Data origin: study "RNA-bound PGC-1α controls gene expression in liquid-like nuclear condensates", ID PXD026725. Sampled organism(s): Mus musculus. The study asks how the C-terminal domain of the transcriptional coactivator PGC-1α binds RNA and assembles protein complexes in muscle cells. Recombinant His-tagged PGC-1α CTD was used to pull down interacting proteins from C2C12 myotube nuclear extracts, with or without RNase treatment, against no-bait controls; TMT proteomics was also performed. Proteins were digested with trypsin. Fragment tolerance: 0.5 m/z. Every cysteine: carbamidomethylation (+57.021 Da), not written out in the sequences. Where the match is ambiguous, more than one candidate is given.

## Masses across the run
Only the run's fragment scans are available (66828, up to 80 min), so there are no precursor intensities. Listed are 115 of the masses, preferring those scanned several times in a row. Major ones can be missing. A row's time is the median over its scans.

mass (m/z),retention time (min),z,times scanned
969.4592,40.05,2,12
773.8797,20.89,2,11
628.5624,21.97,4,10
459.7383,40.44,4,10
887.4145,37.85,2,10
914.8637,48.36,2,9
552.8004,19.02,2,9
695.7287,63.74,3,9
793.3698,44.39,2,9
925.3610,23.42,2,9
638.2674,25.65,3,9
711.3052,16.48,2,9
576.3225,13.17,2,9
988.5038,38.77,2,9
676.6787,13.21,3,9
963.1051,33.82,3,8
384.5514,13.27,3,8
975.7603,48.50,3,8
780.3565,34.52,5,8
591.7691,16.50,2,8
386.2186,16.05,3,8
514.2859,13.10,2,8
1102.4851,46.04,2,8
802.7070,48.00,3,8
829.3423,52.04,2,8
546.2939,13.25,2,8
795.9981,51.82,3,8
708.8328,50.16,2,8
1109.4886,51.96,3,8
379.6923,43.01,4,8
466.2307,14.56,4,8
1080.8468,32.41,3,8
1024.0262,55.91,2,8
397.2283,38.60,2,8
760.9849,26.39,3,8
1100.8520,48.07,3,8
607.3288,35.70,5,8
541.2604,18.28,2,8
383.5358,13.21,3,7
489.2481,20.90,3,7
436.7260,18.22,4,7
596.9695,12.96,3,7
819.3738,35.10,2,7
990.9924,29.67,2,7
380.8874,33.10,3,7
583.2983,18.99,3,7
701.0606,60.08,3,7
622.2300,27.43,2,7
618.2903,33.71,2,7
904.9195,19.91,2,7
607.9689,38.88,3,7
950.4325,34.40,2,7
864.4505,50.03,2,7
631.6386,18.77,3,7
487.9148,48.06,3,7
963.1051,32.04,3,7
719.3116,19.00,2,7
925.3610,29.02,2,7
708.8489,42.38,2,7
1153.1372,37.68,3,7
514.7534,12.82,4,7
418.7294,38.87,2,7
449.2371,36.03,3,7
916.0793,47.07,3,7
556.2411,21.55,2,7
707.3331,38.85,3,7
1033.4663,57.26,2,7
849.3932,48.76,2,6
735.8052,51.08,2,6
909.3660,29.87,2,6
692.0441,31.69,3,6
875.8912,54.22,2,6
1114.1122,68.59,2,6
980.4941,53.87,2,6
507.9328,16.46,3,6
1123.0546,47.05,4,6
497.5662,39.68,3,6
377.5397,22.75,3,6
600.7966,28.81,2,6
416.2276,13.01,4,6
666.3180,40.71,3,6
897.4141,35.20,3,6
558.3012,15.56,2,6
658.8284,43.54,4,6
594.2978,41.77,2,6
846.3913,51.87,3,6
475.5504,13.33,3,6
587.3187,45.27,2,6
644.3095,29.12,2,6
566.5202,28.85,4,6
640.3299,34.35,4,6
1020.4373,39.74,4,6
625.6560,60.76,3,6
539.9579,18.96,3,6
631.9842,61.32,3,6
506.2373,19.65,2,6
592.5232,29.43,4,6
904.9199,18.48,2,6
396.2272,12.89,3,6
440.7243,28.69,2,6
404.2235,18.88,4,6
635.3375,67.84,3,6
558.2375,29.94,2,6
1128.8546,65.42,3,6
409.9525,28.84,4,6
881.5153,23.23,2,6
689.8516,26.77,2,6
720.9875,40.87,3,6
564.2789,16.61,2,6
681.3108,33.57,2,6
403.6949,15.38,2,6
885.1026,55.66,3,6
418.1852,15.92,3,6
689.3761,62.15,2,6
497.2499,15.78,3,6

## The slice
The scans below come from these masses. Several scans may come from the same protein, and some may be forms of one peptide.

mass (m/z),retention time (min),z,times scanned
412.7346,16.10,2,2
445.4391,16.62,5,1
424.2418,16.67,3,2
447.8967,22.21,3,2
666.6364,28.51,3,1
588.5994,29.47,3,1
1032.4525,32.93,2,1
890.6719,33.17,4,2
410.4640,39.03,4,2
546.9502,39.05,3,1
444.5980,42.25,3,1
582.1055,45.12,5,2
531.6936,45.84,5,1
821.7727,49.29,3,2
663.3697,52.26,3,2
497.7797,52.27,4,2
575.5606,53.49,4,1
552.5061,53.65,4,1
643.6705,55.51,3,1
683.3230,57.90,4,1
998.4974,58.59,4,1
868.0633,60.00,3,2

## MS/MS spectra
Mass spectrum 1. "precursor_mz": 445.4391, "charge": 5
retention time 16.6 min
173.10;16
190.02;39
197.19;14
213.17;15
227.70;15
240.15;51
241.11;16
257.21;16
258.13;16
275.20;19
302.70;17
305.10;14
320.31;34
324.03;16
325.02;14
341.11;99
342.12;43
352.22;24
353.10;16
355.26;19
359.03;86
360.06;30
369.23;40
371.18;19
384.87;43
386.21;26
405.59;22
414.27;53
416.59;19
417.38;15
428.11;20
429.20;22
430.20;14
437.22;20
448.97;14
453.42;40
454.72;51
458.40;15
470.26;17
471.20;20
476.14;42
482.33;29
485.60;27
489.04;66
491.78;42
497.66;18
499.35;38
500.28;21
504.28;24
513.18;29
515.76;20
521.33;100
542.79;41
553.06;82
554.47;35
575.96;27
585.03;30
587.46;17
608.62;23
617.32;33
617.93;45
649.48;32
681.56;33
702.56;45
Proposed sequence: unidentified

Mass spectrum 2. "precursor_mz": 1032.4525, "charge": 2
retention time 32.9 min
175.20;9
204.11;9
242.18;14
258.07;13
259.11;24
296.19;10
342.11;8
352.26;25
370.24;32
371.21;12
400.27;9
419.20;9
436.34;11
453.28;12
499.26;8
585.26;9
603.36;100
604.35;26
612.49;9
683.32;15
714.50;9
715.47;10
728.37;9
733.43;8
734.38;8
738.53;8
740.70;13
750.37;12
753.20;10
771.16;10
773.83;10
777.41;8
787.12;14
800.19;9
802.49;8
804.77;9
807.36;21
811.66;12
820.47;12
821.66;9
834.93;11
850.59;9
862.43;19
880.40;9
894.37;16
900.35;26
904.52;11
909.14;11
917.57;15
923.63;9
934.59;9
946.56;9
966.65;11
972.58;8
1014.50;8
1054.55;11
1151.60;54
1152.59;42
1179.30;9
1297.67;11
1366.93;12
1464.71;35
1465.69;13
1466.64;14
Proposed sequence: ETPGSQPSEPCSGFPSSQGK
Confidence: almost certain
Protein: Microtubule-associated protein (Map4, A0A0G2JFH2)
Annotation:
  204.11 y_2
  419.20 y_4
  585.26 y_6-H2O
  603.36 y_6
  604.35 y_6 iso1
  750.37 y_7
  807.36 y_8
  894.37 y_9
  917.57 y_18^2
  1054.55 y_10
  1151.60 y_11
  1152.59 y_11 iso1
  1464.71 y_14
  1465.69 y_14 iso1

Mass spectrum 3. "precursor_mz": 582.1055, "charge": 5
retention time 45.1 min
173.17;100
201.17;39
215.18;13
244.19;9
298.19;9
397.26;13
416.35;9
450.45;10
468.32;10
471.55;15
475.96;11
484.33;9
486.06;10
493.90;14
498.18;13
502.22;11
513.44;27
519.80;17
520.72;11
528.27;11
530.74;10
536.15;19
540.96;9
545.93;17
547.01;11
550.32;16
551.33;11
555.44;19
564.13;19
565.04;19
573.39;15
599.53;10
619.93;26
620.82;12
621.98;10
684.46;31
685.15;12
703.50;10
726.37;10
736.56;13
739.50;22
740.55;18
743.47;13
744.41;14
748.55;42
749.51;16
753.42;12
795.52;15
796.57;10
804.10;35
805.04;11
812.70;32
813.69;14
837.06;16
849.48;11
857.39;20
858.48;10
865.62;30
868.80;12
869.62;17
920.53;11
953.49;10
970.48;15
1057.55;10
Proposed sequence: SLLSGNQDKNLLQQEEERAPATSHLK
Confidence: almost certain
Protein: Microtubule-associated protein (Map4, A0A0G2JFH2)
Annotation:
  173.17 a_2
  201.17 b_2
  397.26 y_3
  484.33 y_4
  619.93 y_11^2
  684.46 y_12^2
  748.55 y_13^2
  753.42 y_7
  812.70 y_14^2
  1057.55 b_10

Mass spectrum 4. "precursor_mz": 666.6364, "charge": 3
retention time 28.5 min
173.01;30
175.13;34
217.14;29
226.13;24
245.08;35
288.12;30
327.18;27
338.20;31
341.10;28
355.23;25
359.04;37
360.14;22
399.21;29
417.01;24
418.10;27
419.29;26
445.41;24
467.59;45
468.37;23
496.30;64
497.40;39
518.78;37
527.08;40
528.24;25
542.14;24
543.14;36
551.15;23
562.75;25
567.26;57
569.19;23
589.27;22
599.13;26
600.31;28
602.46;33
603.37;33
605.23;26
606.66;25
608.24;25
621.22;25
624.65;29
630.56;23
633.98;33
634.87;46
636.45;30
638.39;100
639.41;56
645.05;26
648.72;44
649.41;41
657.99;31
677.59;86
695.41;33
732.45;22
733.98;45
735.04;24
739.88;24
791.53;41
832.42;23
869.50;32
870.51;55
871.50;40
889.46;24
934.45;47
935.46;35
Proposed sequence: GDDEDISTEFGHKAPSHR
Confidence: almost certain
Protein: Histidine rich calcium binding protein (Hrc, G5E8J6)
Annotation:
  173.01 b_2
  175.13 y_1
  288.12 b_3
  399.21 y_3
  445.41 y_8^2
  496.30 y_4
  518.78 y_9^2
  567.26 y_5
  633.98 y_11^2
  645.05 b_6
  677.59 y_12^2
  695.41 y_6
  732.45 b_7
  733.98 y_13^2
  791.53 y_14^2
  832.42 y_7
  889.46 y_8

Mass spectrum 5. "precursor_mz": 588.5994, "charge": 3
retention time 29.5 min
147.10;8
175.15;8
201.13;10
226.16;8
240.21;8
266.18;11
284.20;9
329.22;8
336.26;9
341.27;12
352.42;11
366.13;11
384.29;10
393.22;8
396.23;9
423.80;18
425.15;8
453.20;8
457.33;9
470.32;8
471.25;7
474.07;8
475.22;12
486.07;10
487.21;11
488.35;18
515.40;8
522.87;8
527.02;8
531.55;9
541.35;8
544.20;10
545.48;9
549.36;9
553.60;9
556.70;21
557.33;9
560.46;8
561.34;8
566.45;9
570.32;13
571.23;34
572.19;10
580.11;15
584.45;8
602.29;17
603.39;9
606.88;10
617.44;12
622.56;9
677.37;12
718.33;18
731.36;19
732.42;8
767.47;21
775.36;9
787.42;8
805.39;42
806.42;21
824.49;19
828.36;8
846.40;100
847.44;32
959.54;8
Proposed sequence: ASRGDDEDISTEFGHK
Confidence: almost certain
Protein: Histidine rich calcium binding protein (Hrc, G5E8J6)
Annotation:
  147.10 y_1
  266.18 y_2-H2O
  284.20 y_2
  341.27 y_3
  423.80 b_8^2
  470.32 y_4-H2O or b_5-NH3
  487.21 b_5
  488.35 y_4
  584.45 b_6-H2O
  602.29 b_6
  603.39 b_6 iso1
  617.44 y_5
  718.33 y_6
  731.36 b_7
  732.42 b_7 iso1
  787.42 y_7-H2O
  805.39 y_7
  806.42 y_7 iso1
  828.36 b_8-H2O
  846.40 b_8
  847.44 b_8 iso1
  959.54 b_9

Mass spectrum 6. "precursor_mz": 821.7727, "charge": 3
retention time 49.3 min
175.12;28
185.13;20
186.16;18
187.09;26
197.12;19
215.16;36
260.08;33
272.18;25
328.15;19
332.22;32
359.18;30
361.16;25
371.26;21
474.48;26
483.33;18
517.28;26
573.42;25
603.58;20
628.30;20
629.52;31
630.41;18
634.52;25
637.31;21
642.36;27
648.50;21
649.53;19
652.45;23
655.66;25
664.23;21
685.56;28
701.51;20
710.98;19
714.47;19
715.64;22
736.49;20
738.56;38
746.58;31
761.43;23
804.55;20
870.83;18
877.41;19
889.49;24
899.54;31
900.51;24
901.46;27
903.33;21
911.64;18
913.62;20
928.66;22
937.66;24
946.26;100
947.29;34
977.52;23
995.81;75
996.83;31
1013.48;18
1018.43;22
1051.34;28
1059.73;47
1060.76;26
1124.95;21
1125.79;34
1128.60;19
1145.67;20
Proposed sequence: LTMQVSSLQREPFTVTQGKGQK
Confidence: almost certain
Protein: Protein DEK (Dek, Q7TNV0)
Annotation:
  187.09 a_2
  197.12 b_2-H2O
  215.16 b_2
  328.15 b_3-H2O
  332.22 y_3
  517.28 y_5
  573.42 b_5
  628.30 y_6-NH3 or b_11-H2O^2
  637.31 b_11^2
  642.36 b_6-H2O
  664.23 y_18^3
  738.56 y_13^2
  746.58 y_7
  946.26 y_17^2
  995.81 y_18^2
  1059.73 y_19^2

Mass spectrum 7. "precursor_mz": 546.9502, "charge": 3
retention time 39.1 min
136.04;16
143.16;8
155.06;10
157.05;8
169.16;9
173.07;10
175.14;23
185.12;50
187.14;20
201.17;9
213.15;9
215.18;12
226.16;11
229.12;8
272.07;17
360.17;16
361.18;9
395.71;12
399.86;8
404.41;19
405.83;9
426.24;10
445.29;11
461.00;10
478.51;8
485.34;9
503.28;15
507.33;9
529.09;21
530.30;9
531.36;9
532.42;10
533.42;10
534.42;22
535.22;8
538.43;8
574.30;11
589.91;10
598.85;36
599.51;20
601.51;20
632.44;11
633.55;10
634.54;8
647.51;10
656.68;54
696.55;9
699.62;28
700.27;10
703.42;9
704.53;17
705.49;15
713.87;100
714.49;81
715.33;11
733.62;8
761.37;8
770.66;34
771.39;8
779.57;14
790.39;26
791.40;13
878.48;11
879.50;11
Proposed sequence: VIDDEFLPQRGHGR
Confidence: almost certain
Protein: Microtubule-associated protein (Map4, A0A0G2JFH2)
Annotation:
  175.14 y_1
  185.12 a_2
  213.15 b_2
  404.41 y_7^2
  426.24 y_4
  461.00 y_8^2
  534.42 y_9^2
  598.85 y_10^2
  656.68 y_11^2
  704.53 b_12^2
  713.87 y_12^2
  761.37 y_13-H2O^2
  770.66 y_13^2

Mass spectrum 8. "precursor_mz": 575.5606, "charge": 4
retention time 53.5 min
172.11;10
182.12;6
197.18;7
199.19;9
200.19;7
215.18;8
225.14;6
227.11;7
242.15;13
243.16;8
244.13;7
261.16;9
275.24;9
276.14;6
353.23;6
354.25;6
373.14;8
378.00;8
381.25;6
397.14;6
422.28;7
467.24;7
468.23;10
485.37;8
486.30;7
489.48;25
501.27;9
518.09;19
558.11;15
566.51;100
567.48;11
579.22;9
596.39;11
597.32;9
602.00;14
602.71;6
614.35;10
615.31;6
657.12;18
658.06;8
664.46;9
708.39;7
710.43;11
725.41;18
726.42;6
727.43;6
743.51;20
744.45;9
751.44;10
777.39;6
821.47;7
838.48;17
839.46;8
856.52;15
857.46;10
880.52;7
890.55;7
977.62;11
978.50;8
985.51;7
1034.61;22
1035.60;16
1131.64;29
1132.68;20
Proposed sequence: ELKDQELIQAPGPESELFKK
Confidence: almost certain
Protein: Microtubule-associated protein (Map4, A0A0G2JFH2)
Annotation:
  215.18 a_2
  225.14 b_2-H2O
  275.24 y_2
  353.23 b_3-H2O
  354.25 b_3-NH3
  422.28 y_3
  468.23 b_4-H2O
  485.37 b_8^2
  486.30 b_4
  489.48 y_8^2
  518.09 y_9^2
  566.51 y_10^2
  596.39 b_5-H2O
  602.00 y_11^2
  614.35 b_5
  657.12 y_12-H2O^2
  664.46 y_5
  710.43 b_13^2
  725.41 b_6-H2O
  743.51 b_6
  744.45 b_6 iso1
  751.44 y_6
  838.48 b_7-H2O
  856.52 b_7
  857.46 b_7 iso1
  880.52 y_7
  977.62 y_8
  978.50 y_8 iso1
  1034.61 y_9
  1035.60 y_9 iso1
  1131.64 y_10
  1132.68 y_10 iso1

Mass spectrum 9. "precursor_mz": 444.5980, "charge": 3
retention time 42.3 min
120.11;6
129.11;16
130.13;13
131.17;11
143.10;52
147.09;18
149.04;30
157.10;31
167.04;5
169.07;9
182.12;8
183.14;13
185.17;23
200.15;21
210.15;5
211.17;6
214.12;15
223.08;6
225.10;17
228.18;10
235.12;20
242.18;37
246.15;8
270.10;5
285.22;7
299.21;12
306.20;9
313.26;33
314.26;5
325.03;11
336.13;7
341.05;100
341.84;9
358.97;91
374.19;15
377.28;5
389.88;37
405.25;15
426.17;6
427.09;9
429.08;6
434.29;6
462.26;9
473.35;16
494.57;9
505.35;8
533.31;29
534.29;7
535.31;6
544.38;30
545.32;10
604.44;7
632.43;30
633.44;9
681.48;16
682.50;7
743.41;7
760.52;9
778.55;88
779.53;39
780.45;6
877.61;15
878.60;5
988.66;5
Proposed sequence: AAALQVPHAVGAVK
Confidence: almost certain
Protein: Microtubule-associated protein (Map4, A0A0G2JFH2)
Annotation:
  129.11 y_1-H2O
  143.10 b_2
  147.09 y_1
  214.12 b_3
  246.15 y_2
  299.21 y_3-H2O or a_4
  341.05 y_7^2
  374.19 y_4
  389.88 y_8^2
  473.35 y_5
  544.38 y_6
  545.32 y_6 iso1
  681.48 y_7
  682.50 y_7 iso1
  778.55 y_8
  779.53 y_8 iso1
  877.61 y_9
  878.60 y_9 iso1
  988.66 y_10-NH3

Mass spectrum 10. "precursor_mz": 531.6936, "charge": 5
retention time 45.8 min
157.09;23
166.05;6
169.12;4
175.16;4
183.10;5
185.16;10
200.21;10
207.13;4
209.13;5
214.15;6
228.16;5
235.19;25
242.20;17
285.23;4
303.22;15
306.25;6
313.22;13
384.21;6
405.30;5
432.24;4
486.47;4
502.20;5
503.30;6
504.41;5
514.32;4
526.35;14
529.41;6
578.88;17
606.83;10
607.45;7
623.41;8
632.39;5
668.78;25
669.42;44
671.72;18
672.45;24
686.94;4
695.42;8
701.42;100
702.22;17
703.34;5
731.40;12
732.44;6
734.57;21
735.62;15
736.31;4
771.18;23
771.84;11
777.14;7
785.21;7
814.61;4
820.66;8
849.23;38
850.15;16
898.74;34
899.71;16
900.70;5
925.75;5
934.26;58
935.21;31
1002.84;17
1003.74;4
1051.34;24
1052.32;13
Against scan 9, the neutral mass is about 1322.66 Da heavier. Recurring here: that scan's b_3. Moved by the same mass, divided by the ion's charge: scan 9's y_7^2 to 1002.84 (y_18^2 here), y_8^2 to 1051.34 (y_19^2 here).
Proposed sequence: AAALQVPHAVGAVKELRPDTTPEQR
Confidence: almost certain
Protein: Microtubule-associated protein (Map4, A0A0G2JFH2)
Annotation:
  157.09 y_1-H2O
  175.16 y_1
  214.15 b_3
  285.23 y_2-H2O
  303.22 y_2
  432.24 y_3
  526.35 a_6
  529.41 y_4
  606.83 y_10^2
  668.78 y_18^3
  701.42 y_19^3
  731.40 y_6
  732.44 y_6 iso1
  820.66 y_14^2
  849.23 y_15^2
  898.74 y_16^2
  934.26 y_17^2
  1002.84 y_18^2
  1051.34 y_19^2

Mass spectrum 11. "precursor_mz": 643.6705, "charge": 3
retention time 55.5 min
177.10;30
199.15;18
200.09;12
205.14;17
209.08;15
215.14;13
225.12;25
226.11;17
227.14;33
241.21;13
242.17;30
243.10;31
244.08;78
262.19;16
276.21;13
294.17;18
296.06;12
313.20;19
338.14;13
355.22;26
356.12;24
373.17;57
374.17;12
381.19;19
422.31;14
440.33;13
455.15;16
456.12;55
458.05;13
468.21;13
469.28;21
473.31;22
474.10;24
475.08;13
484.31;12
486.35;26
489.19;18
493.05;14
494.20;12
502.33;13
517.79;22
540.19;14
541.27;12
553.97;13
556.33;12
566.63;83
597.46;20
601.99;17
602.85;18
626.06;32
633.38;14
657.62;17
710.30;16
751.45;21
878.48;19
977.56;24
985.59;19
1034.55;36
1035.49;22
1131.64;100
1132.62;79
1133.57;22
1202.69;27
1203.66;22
Compared with scan 8, the neutral mass is about 370.22 Da lighter. The peaks in common include scan 8's y_6, y_8, y_8^2, y_9, y_9^2, y_10, y_10^2 and y_11^2. Moved by the same mass: scan 8's b_5 to 244.08 (b_2 here), b_6 to 373.17 (b_3 here), b_7 to 486.35 (b_4 here).
Proposed sequence: DQELIQAPGPESELFKK
Confidence: almost certain
Protein: Microtubule-associated protein (Map4, A0A0G2JFH2)
Annotation:
  227.14 b_2-NH3
  244.08 b_2
  373.17 b_3
  374.17 b_3 iso1
  422.31 y_3
  468.21 b_4-H2O
  486.35 b_4
  489.19 y_8^2
  517.79 y_9^2
  566.63 y_10^2
  601.99 y_11^2
  633.38 b_12^2
  751.45 y_6
  977.56 y_8
  1034.55 y_9
  1035.49 y_9 iso1
  1131.64 y_10
  1132.62 y_10 iso1
  1202.69 y_11
  1203.66 y_11 iso1

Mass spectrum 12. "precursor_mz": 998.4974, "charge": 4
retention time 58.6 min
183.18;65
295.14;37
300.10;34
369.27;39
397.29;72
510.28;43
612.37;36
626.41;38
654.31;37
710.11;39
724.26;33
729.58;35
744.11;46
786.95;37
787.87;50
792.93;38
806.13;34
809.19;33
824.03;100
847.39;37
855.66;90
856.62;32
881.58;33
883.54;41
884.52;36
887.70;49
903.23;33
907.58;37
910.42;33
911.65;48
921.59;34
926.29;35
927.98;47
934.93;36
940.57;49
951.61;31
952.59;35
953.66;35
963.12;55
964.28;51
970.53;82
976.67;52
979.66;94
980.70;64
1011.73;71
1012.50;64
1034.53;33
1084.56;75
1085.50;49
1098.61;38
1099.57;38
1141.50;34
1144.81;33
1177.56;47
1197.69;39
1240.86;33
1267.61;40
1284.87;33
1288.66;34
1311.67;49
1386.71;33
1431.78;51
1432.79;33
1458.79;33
Proposed sequence: VSRTPITQGTGVNFPIGEIPSQPYYHDM[Oxidation]NSGVNLQR selected as M+2
Confidence: highly likely
Protein: Nuclear factor 1 B-type (Nfib, P97863)
Annotation:
  654.31 b_6
  883.54 b_8
  887.70 y_8
  927.98 b_18^2
  940.57 b_9
  1034.53 y_9
  1098.61 b_11
  1197.69 b_12
  1311.67 b_13
  1458.79 b_14

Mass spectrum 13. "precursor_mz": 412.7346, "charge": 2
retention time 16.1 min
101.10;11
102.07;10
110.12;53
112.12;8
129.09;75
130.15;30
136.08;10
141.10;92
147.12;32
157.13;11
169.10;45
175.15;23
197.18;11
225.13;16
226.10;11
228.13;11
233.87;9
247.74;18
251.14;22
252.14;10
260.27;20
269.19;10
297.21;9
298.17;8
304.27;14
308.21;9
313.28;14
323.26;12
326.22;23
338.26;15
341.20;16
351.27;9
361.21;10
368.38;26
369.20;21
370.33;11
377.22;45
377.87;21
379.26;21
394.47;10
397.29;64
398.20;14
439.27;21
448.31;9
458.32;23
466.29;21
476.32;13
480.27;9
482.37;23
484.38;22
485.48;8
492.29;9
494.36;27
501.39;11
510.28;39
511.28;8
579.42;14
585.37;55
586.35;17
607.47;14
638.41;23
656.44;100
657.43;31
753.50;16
Against scan 3, the neutral mass is about 2082.04 Da lighter. Shared peaks include scan 3's y_3, y_4 and y_7.
Proposed sequence: APATSHLK
Confidence: almost certain
Protein: Microtubule-associated protein (Map4, A0A0G2JFH2)
Annotation:
  110.12 immonium H
  129.09 y_1-H2O
  141.10 a_2
  147.12 y_1
  169.10 b_2
  260.27 y_2
  341.20 b_4
  377.22 y_7^2
  379.26 y_3-H2O
  397.29 y_3
  398.20 y_3 iso1
  466.29 y_4-H2O
  484.38 y_4
  485.48 y_4 iso1
  585.37 y_5
  586.35 y_5 iso1
  638.41 y_6-H2O
  656.44 y_6
  657.43 y_6 iso1
  753.50 y_7

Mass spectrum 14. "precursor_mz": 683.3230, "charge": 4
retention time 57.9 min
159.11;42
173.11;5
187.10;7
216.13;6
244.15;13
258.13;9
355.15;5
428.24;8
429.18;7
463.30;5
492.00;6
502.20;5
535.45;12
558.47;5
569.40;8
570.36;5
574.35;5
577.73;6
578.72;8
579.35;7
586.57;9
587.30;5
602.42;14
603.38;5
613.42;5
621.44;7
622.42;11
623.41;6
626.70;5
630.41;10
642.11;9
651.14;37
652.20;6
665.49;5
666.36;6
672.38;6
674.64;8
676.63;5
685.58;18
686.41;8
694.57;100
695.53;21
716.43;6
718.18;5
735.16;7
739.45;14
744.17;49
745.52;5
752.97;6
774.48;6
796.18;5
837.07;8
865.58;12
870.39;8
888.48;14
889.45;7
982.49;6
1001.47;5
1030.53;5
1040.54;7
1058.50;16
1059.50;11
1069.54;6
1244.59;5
Proposed sequence: LGPCPFSELGWVSGSSSGGEHGNQRK
Confidence: almost certain
Protein: Microtubule-associated protein (Map4, A0A0G2JFH2)
Annotation:
  159.11 immonium W
  428.24 b_4
  535.45 y_10^2
  578.72 y_11^2
  602.42 y_5
  603.38 y_5 iso1
  622.42 y_12^2
  651.14 y_13^2
  672.38 b_6
  685.58 y_14-H2O^2
  694.57 y_14^2
  739.45 y_6
  744.17 y_15^2
  837.07 y_16^2
  865.58 y_17^2
  870.39 b_8-H2O
  888.48 b_8
  889.45 b_8 iso1
  982.49 y_9
  1001.47 b_9
  1040.54 b_10-H2O
  1058.50 b_10
  1059.50 b_10 iso1
  1069.54 y_10
  1244.59 b_11

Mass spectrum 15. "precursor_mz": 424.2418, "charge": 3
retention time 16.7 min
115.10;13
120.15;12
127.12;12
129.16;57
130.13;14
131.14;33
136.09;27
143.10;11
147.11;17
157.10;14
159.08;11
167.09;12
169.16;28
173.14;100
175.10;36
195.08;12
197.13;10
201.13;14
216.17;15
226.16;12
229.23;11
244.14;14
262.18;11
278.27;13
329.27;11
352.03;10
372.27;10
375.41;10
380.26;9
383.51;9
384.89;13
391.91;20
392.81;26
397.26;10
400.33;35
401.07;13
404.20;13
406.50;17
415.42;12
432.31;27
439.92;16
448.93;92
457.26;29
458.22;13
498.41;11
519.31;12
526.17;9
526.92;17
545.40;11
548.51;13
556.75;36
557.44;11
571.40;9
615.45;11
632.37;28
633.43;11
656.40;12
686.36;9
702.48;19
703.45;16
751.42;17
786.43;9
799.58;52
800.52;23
Proposed sequence: SLSSPPSSKRPK
Confidence: almost certain
Protein: Nuclear factor 1 B-type (Nfib, P97863)
Annotation:
  129.16 y_1-H2O
  147.11 y_1
  173.14 a_2
  201.13 b_2
  226.16 y_2-H2O
  244.14 y_2
  352.03 y_6^2
  372.27 b_8^2
  400.33 y_3
  448.93 y_8^2
  615.45 y_5
  656.40 b_7
  702.48 y_6
  799.58 y_7
  800.52 y_7 iso1

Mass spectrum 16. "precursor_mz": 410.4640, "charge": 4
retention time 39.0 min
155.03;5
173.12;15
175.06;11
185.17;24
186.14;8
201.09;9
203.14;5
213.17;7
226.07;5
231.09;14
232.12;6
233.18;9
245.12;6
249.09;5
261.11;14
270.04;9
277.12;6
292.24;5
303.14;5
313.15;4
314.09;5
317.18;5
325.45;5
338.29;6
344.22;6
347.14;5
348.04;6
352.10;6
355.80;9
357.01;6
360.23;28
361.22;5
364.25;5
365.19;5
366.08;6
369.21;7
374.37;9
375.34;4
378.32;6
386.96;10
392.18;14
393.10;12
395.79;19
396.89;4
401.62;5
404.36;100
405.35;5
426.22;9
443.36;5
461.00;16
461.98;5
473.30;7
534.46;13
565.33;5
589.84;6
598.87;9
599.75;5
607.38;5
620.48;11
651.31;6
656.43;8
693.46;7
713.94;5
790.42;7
The same neutral mass as scan 7, at another charge and at about the same time. Recurring here: scan 7's b_2, y_1, y_4, y_7^2, y_8^2, y_9^2, y_11^2 and y_12^2.
Proposed sequence: VIDDEFLPQRGHGR
Confidence: almost certain
Protein: Microtubule-associated protein (Map4, A0A0G2JFH2)
Annotation:
  175.06 y_1
  185.17 a_2 or y_3^2
  213.17 b_2
  270.04 y_7^3
  355.80 y_6^2
  369.21 y_3
  404.36 y_7^2
  426.22 y_4
  443.36 b_4
  461.00 y_8^2
  534.46 y_9^2
  656.43 y_11^2
  713.94 y_12^2

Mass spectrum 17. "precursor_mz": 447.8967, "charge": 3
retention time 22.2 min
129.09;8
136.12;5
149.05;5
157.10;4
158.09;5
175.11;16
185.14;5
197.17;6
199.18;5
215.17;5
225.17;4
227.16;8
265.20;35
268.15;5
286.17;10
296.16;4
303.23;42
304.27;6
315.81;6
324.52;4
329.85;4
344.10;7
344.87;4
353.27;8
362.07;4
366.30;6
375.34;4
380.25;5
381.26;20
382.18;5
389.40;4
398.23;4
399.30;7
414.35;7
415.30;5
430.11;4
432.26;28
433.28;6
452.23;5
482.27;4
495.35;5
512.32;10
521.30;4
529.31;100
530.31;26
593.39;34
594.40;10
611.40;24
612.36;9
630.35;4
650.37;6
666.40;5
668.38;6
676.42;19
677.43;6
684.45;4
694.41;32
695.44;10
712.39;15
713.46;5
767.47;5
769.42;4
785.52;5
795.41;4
Against scan 10, this peptide measures about 1312.76 Da lighter. The peaks in common include that scan's y_1, y_2, y_3 and y_4.
Proposed sequence: ELRPDTTPEQR
Confidence: almost certain
Protein: Microtubule-associated protein (Map4, A0A0G2JFH2)
Annotation:
  157.10 y_1-H2O
  158.09 y_1-NH3
  175.11 y_1
  215.17 a_2
  225.17 b_2-H2O
  265.20 y_4^2
  286.17 y_2-NH3
  303.23 y_2
  315.81 y_5^2
  366.30 y_6^2
  381.26 b_3-H2O
  382.18 b_3-H2O iso1
  399.30 b_3
  432.26 y_3
  433.28 y_3 iso1
  512.32 y_4-NH3
  529.31 y_4
  530.31 y_4 iso1
  611.40 b_5
  612.36 b_5 iso1
  630.35 y_5
  694.41 b_6-H2O
  695.44 b_6-H2O iso1
  712.39 b_6
  713.46 b_6 iso1
  795.41 b_7-H2O

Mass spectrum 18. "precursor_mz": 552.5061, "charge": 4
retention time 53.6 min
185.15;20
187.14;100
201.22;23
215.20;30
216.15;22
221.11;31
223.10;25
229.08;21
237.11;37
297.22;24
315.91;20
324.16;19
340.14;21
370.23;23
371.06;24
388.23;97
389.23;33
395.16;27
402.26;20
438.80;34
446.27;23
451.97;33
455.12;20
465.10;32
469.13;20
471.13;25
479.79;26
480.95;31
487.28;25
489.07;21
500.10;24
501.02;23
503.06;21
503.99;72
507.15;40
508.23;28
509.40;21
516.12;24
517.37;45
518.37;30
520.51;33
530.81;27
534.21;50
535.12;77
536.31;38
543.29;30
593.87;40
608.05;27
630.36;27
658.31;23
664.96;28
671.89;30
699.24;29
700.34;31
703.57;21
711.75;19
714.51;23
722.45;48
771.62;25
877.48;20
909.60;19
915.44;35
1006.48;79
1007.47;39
Proposed sequence: unidentified

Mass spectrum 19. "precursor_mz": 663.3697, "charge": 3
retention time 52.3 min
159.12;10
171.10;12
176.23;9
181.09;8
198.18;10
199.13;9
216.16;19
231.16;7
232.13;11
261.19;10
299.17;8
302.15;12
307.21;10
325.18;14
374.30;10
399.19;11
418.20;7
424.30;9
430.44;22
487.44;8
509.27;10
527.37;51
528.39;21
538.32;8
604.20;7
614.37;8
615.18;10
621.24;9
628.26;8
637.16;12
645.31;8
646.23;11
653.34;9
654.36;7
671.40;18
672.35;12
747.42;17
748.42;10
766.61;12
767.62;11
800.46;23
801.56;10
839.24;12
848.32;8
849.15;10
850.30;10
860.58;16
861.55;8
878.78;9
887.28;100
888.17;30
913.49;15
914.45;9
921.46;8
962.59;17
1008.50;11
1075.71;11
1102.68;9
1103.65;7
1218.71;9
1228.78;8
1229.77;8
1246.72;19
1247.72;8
Proposed sequence: SKPARVPPELLEGSPPWK
Confidence: almost certain
Protein: Microtubule-associated protein (Map4, A0A0G2JFH2)
Annotation:
  159.12 immonium W
  198.18 b_2-H2O
  216.16 b_2
  430.44 y_3
  527.37 y_4
  528.39 y_4 iso1
  538.32 b_10^2
  614.37 y_5
  653.34 y_6-H2O
  671.40 y_6
  800.46 y_7
  801.56 y_7 iso1
  887.28 y_16^2
  913.49 y_8
  914.45 y_8 iso1
  921.46 b_17^2
  962.59 b_9
  1075.71 b_10

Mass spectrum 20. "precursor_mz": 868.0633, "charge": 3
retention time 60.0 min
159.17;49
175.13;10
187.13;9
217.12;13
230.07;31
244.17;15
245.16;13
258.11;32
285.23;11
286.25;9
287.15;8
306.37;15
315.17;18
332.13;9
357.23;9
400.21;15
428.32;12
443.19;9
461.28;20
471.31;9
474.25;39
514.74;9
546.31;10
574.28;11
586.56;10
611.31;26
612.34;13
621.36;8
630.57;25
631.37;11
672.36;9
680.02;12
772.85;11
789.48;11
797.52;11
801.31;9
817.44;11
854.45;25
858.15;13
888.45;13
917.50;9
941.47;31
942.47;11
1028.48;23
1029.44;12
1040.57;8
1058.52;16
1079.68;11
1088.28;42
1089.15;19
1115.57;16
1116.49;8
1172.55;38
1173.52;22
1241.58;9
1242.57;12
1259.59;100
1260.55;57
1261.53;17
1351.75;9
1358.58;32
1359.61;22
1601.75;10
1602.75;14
Compared with scan 14, this peptide measures about 128.09 Da lighter. Recurring here: that scan's b_4, b_6, b_8 and b_10. Shifted by that mass, divided by the ion's charge: scan 14's y_5 to 474.25 (y_4 here), y_6 to 611.31 (y_5 here), y_9 to 854.45 (y_8 here), y_10 to 941.47 (y_9 here), y_10^2 to 471.31 (y_9^2 here).
Proposed sequence: LGPCPFSELGWVSGSSSGGEHGNQR
Confidence: almost certain
Protein: Microtubule-associated protein (Map4, A0A0G2JFH2)
Annotation:
  159.17 immonium W
  175.13 y_1
  285.23 y_2-H2O
  306.37 y_5^2
  400.21 y_3-NH3 or a_4
  428.32 b_4
  471.31 y_9^2
  474.25 y_4
  514.74 y_10^2
  611.31 y_5
  612.34 y_5 iso1
  621.36 y_13-H2O^2
  630.57 y_13^2
  672.36 b_6
  680.02 y_14^2
  772.85 y_15^2
  797.52 y_7
  801.31 y_16^2
  854.45 y_8
  858.15 y_17^2
  888.45 b_8
  941.47 y_9
  942.47 y_9 iso1
  1028.48 y_10
  1029.44 y_10 iso1
  1040.57 b_10-H2O
  1058.52 b_10
  1088.28 y_21^2
  1115.57 y_11
  1116.49 y_11 iso1
  1172.55 y_12
  1173.52 y_12 iso1
  1241.58 y_13-H2O
  1242.57 y_13-NH3
  1259.59 y_13
  1260.55 y_13 iso1
  1358.58 y_14
  1359.61 y_14 iso1
  1601.75 y_16

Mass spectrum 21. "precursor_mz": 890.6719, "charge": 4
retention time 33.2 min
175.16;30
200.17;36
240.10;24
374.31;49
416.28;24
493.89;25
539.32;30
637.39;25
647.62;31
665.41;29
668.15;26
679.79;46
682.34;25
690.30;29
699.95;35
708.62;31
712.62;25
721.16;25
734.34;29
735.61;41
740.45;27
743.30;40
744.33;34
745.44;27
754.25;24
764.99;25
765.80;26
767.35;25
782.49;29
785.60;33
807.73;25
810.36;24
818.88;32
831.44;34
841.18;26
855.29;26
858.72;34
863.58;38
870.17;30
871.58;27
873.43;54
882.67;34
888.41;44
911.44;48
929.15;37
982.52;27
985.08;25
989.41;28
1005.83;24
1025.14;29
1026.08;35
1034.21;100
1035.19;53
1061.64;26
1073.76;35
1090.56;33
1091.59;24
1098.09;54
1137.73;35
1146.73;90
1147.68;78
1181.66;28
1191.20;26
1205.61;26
Proposed sequence: DEKPIQAEAQASPGAPINQSGHQDTTGPGSTDAQR
Confidence: almost certain
Protein: Leucine-rich repeat flightless-interacting protein 1 (Lrrfip1, Q3UZ39)
Annotation:
  175.16 y_1
  374.31 y_3
  416.28 y_8^2
  734.34 y_7
  743.30 b_22^3
  782.49 b_7
  831.44 y_8
  888.41 y_9
  911.44 b_8
  929.15 y_18^2
  982.52 b_9
  989.41 y_10
  1034.21 y_20^2
  1090.56 y_11
  1091.59 y_11 iso1
  1098.09 y_22^2
  1146.73 y_23^2
  1181.66 b_11
  1205.61 y_12

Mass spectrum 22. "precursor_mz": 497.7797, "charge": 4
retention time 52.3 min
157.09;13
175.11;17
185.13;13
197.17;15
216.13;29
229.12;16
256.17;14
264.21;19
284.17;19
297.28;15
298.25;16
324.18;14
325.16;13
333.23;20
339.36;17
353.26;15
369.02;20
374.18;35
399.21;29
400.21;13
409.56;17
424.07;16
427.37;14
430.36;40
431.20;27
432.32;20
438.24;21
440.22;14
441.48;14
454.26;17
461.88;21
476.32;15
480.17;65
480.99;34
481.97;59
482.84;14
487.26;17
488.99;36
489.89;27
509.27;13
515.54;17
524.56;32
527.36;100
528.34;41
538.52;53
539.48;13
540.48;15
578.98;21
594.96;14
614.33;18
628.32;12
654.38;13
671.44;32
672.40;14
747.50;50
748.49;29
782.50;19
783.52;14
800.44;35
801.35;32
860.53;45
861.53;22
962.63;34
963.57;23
Same neutral mass as scan 19, at another charge and at about the same time. Shared peaks include that scan's b_2, b_9, b_10^2, y_3, y_4, y_5, y_6 and y_7.
Proposed sequence: SKPARVPPELLEGSPPWK
Confidence: almost certain
Protein: Microtubule-associated protein (Map4, A0A0G2JFH2)
Annotation:
  216.13 b_2
  264.21 y_4^2
  333.23 y_2
  369.02 b_7^2
  430.36 y_3
  481.97 b_9^2
  527.36 y_4
  528.34 y_4 iso1
  538.52 b_10^2
  540.48 b_5
  594.96 b_11^2
  614.33 y_5
  654.38 y_6-NH3
  671.44 y_6
  672.40 y_6 iso1
  800.44 y_7
  962.63 b_9
  963.57 b_9 iso1

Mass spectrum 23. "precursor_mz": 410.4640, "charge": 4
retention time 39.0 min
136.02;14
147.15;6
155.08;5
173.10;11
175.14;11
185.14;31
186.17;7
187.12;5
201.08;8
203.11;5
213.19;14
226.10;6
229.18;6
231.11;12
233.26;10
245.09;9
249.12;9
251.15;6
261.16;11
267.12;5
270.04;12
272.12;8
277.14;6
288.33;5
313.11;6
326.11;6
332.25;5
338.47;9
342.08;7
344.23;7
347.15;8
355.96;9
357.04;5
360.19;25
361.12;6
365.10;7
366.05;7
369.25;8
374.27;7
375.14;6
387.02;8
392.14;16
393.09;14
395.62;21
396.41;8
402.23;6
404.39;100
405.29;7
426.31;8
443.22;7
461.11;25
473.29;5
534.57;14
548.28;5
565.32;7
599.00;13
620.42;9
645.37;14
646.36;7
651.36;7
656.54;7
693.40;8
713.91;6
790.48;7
Same precursor as scan 16 and at about the same time. The peaks in common include that scan's y_4, y_6^2, y_7^2, y_7^3, y_8^2, y_9^2, y_11^2 and y_12^2.
Proposed sequence: VIDDEFLPQRGHGR
Confidence: almost certain
Protein: Microtubule-associated protein (Map4, A0A0G2JFH2)
Annotation:
  175.14 y_1
  185.14 a_2
  213.19 b_2
  270.04 y_7^3
  355.96 y_6^2
  369.25 y_3
  404.39 y_7^2
  426.31 y_4
  443.22 b_4
  461.11 y_8^2
  534.57 y_9^2
  565.32 y_5-NH3
  656.54 y_11^2
  693.40 y_6-NH3
  713.91 y_12^2

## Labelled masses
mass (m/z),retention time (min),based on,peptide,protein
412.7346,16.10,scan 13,APATSHLK,Map4
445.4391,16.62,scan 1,unlabelled,-
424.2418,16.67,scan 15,SLSSPPSSKRPK,Nfib
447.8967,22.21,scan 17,ELRPDTTPEQR,Map4
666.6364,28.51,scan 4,GDDEDISTEFGHKAPSHR,Hrc
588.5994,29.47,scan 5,ASRGDDEDISTEFGHK,Hrc
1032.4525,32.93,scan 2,ETPGSQPSEPCSGFPSSQGK,Map4
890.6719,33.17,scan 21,DEKPIQAEAQASPGAPINQSGHQDTTGPGSTDAQR,Lrrfip1
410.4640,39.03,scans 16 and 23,VIDDEFLPQRGHGR,Map4
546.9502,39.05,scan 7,VIDDEFLPQRGHGR,Map4
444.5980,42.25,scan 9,AAALQVPHAVGAVK,Map4
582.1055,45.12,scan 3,SLLSGNQDKNLLQQEEERAPATSHLK,Map4
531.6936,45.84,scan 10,AAALQVPHAVGAVKELRPDTTPEQR,Map4
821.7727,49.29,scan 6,LTMQVSSLQREPFTVTQGKGQK,Dek
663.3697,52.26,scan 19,SKPARVPPELLEGSPPWK,Map4
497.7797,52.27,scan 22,SKPARVPPELLEGSPPWK,Map4
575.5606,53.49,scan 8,ELKDQELIQAPGPESELFKK,Map4
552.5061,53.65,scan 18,unlabelled,-
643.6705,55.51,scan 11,DQELIQAPGPESELFKK,Map4
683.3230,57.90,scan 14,LGPCPFSELGWVSGSSSGGEHGNQRK,Map4
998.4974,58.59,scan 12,VSRTPITQGTGVNFPIGEIPSQPYYHDM[Oxidation]NSGVNLQR selected as M+2,Nfib
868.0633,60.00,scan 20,LGPCPFSELGWVSGSSSGGEHGNQR,Map4

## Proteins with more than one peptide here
- Scans 2, 3, 7, 8, 9, 10, 11, 13, 14, 16, 17, 19, 20, 22 and 23: 12 peptides of Microtubule-associated protein (Map4, A0A0G2JFH2). These scans cover residues 27-46, 59-76, 82-121, 231-256, 333-357 and 367-386 of its 1441 residues.
- Scans 4 and 5: 2 peptides of Histidine rich calcium binding protein (Hrc, G5E8J6). These scans cover residues 465-485 of its 738 residues.
- Scans 12 and 15: 2 peptides of Nuclear factor 1 B-type (Nfib, P97863). These scans cover residues 226-273 of its 570 residues.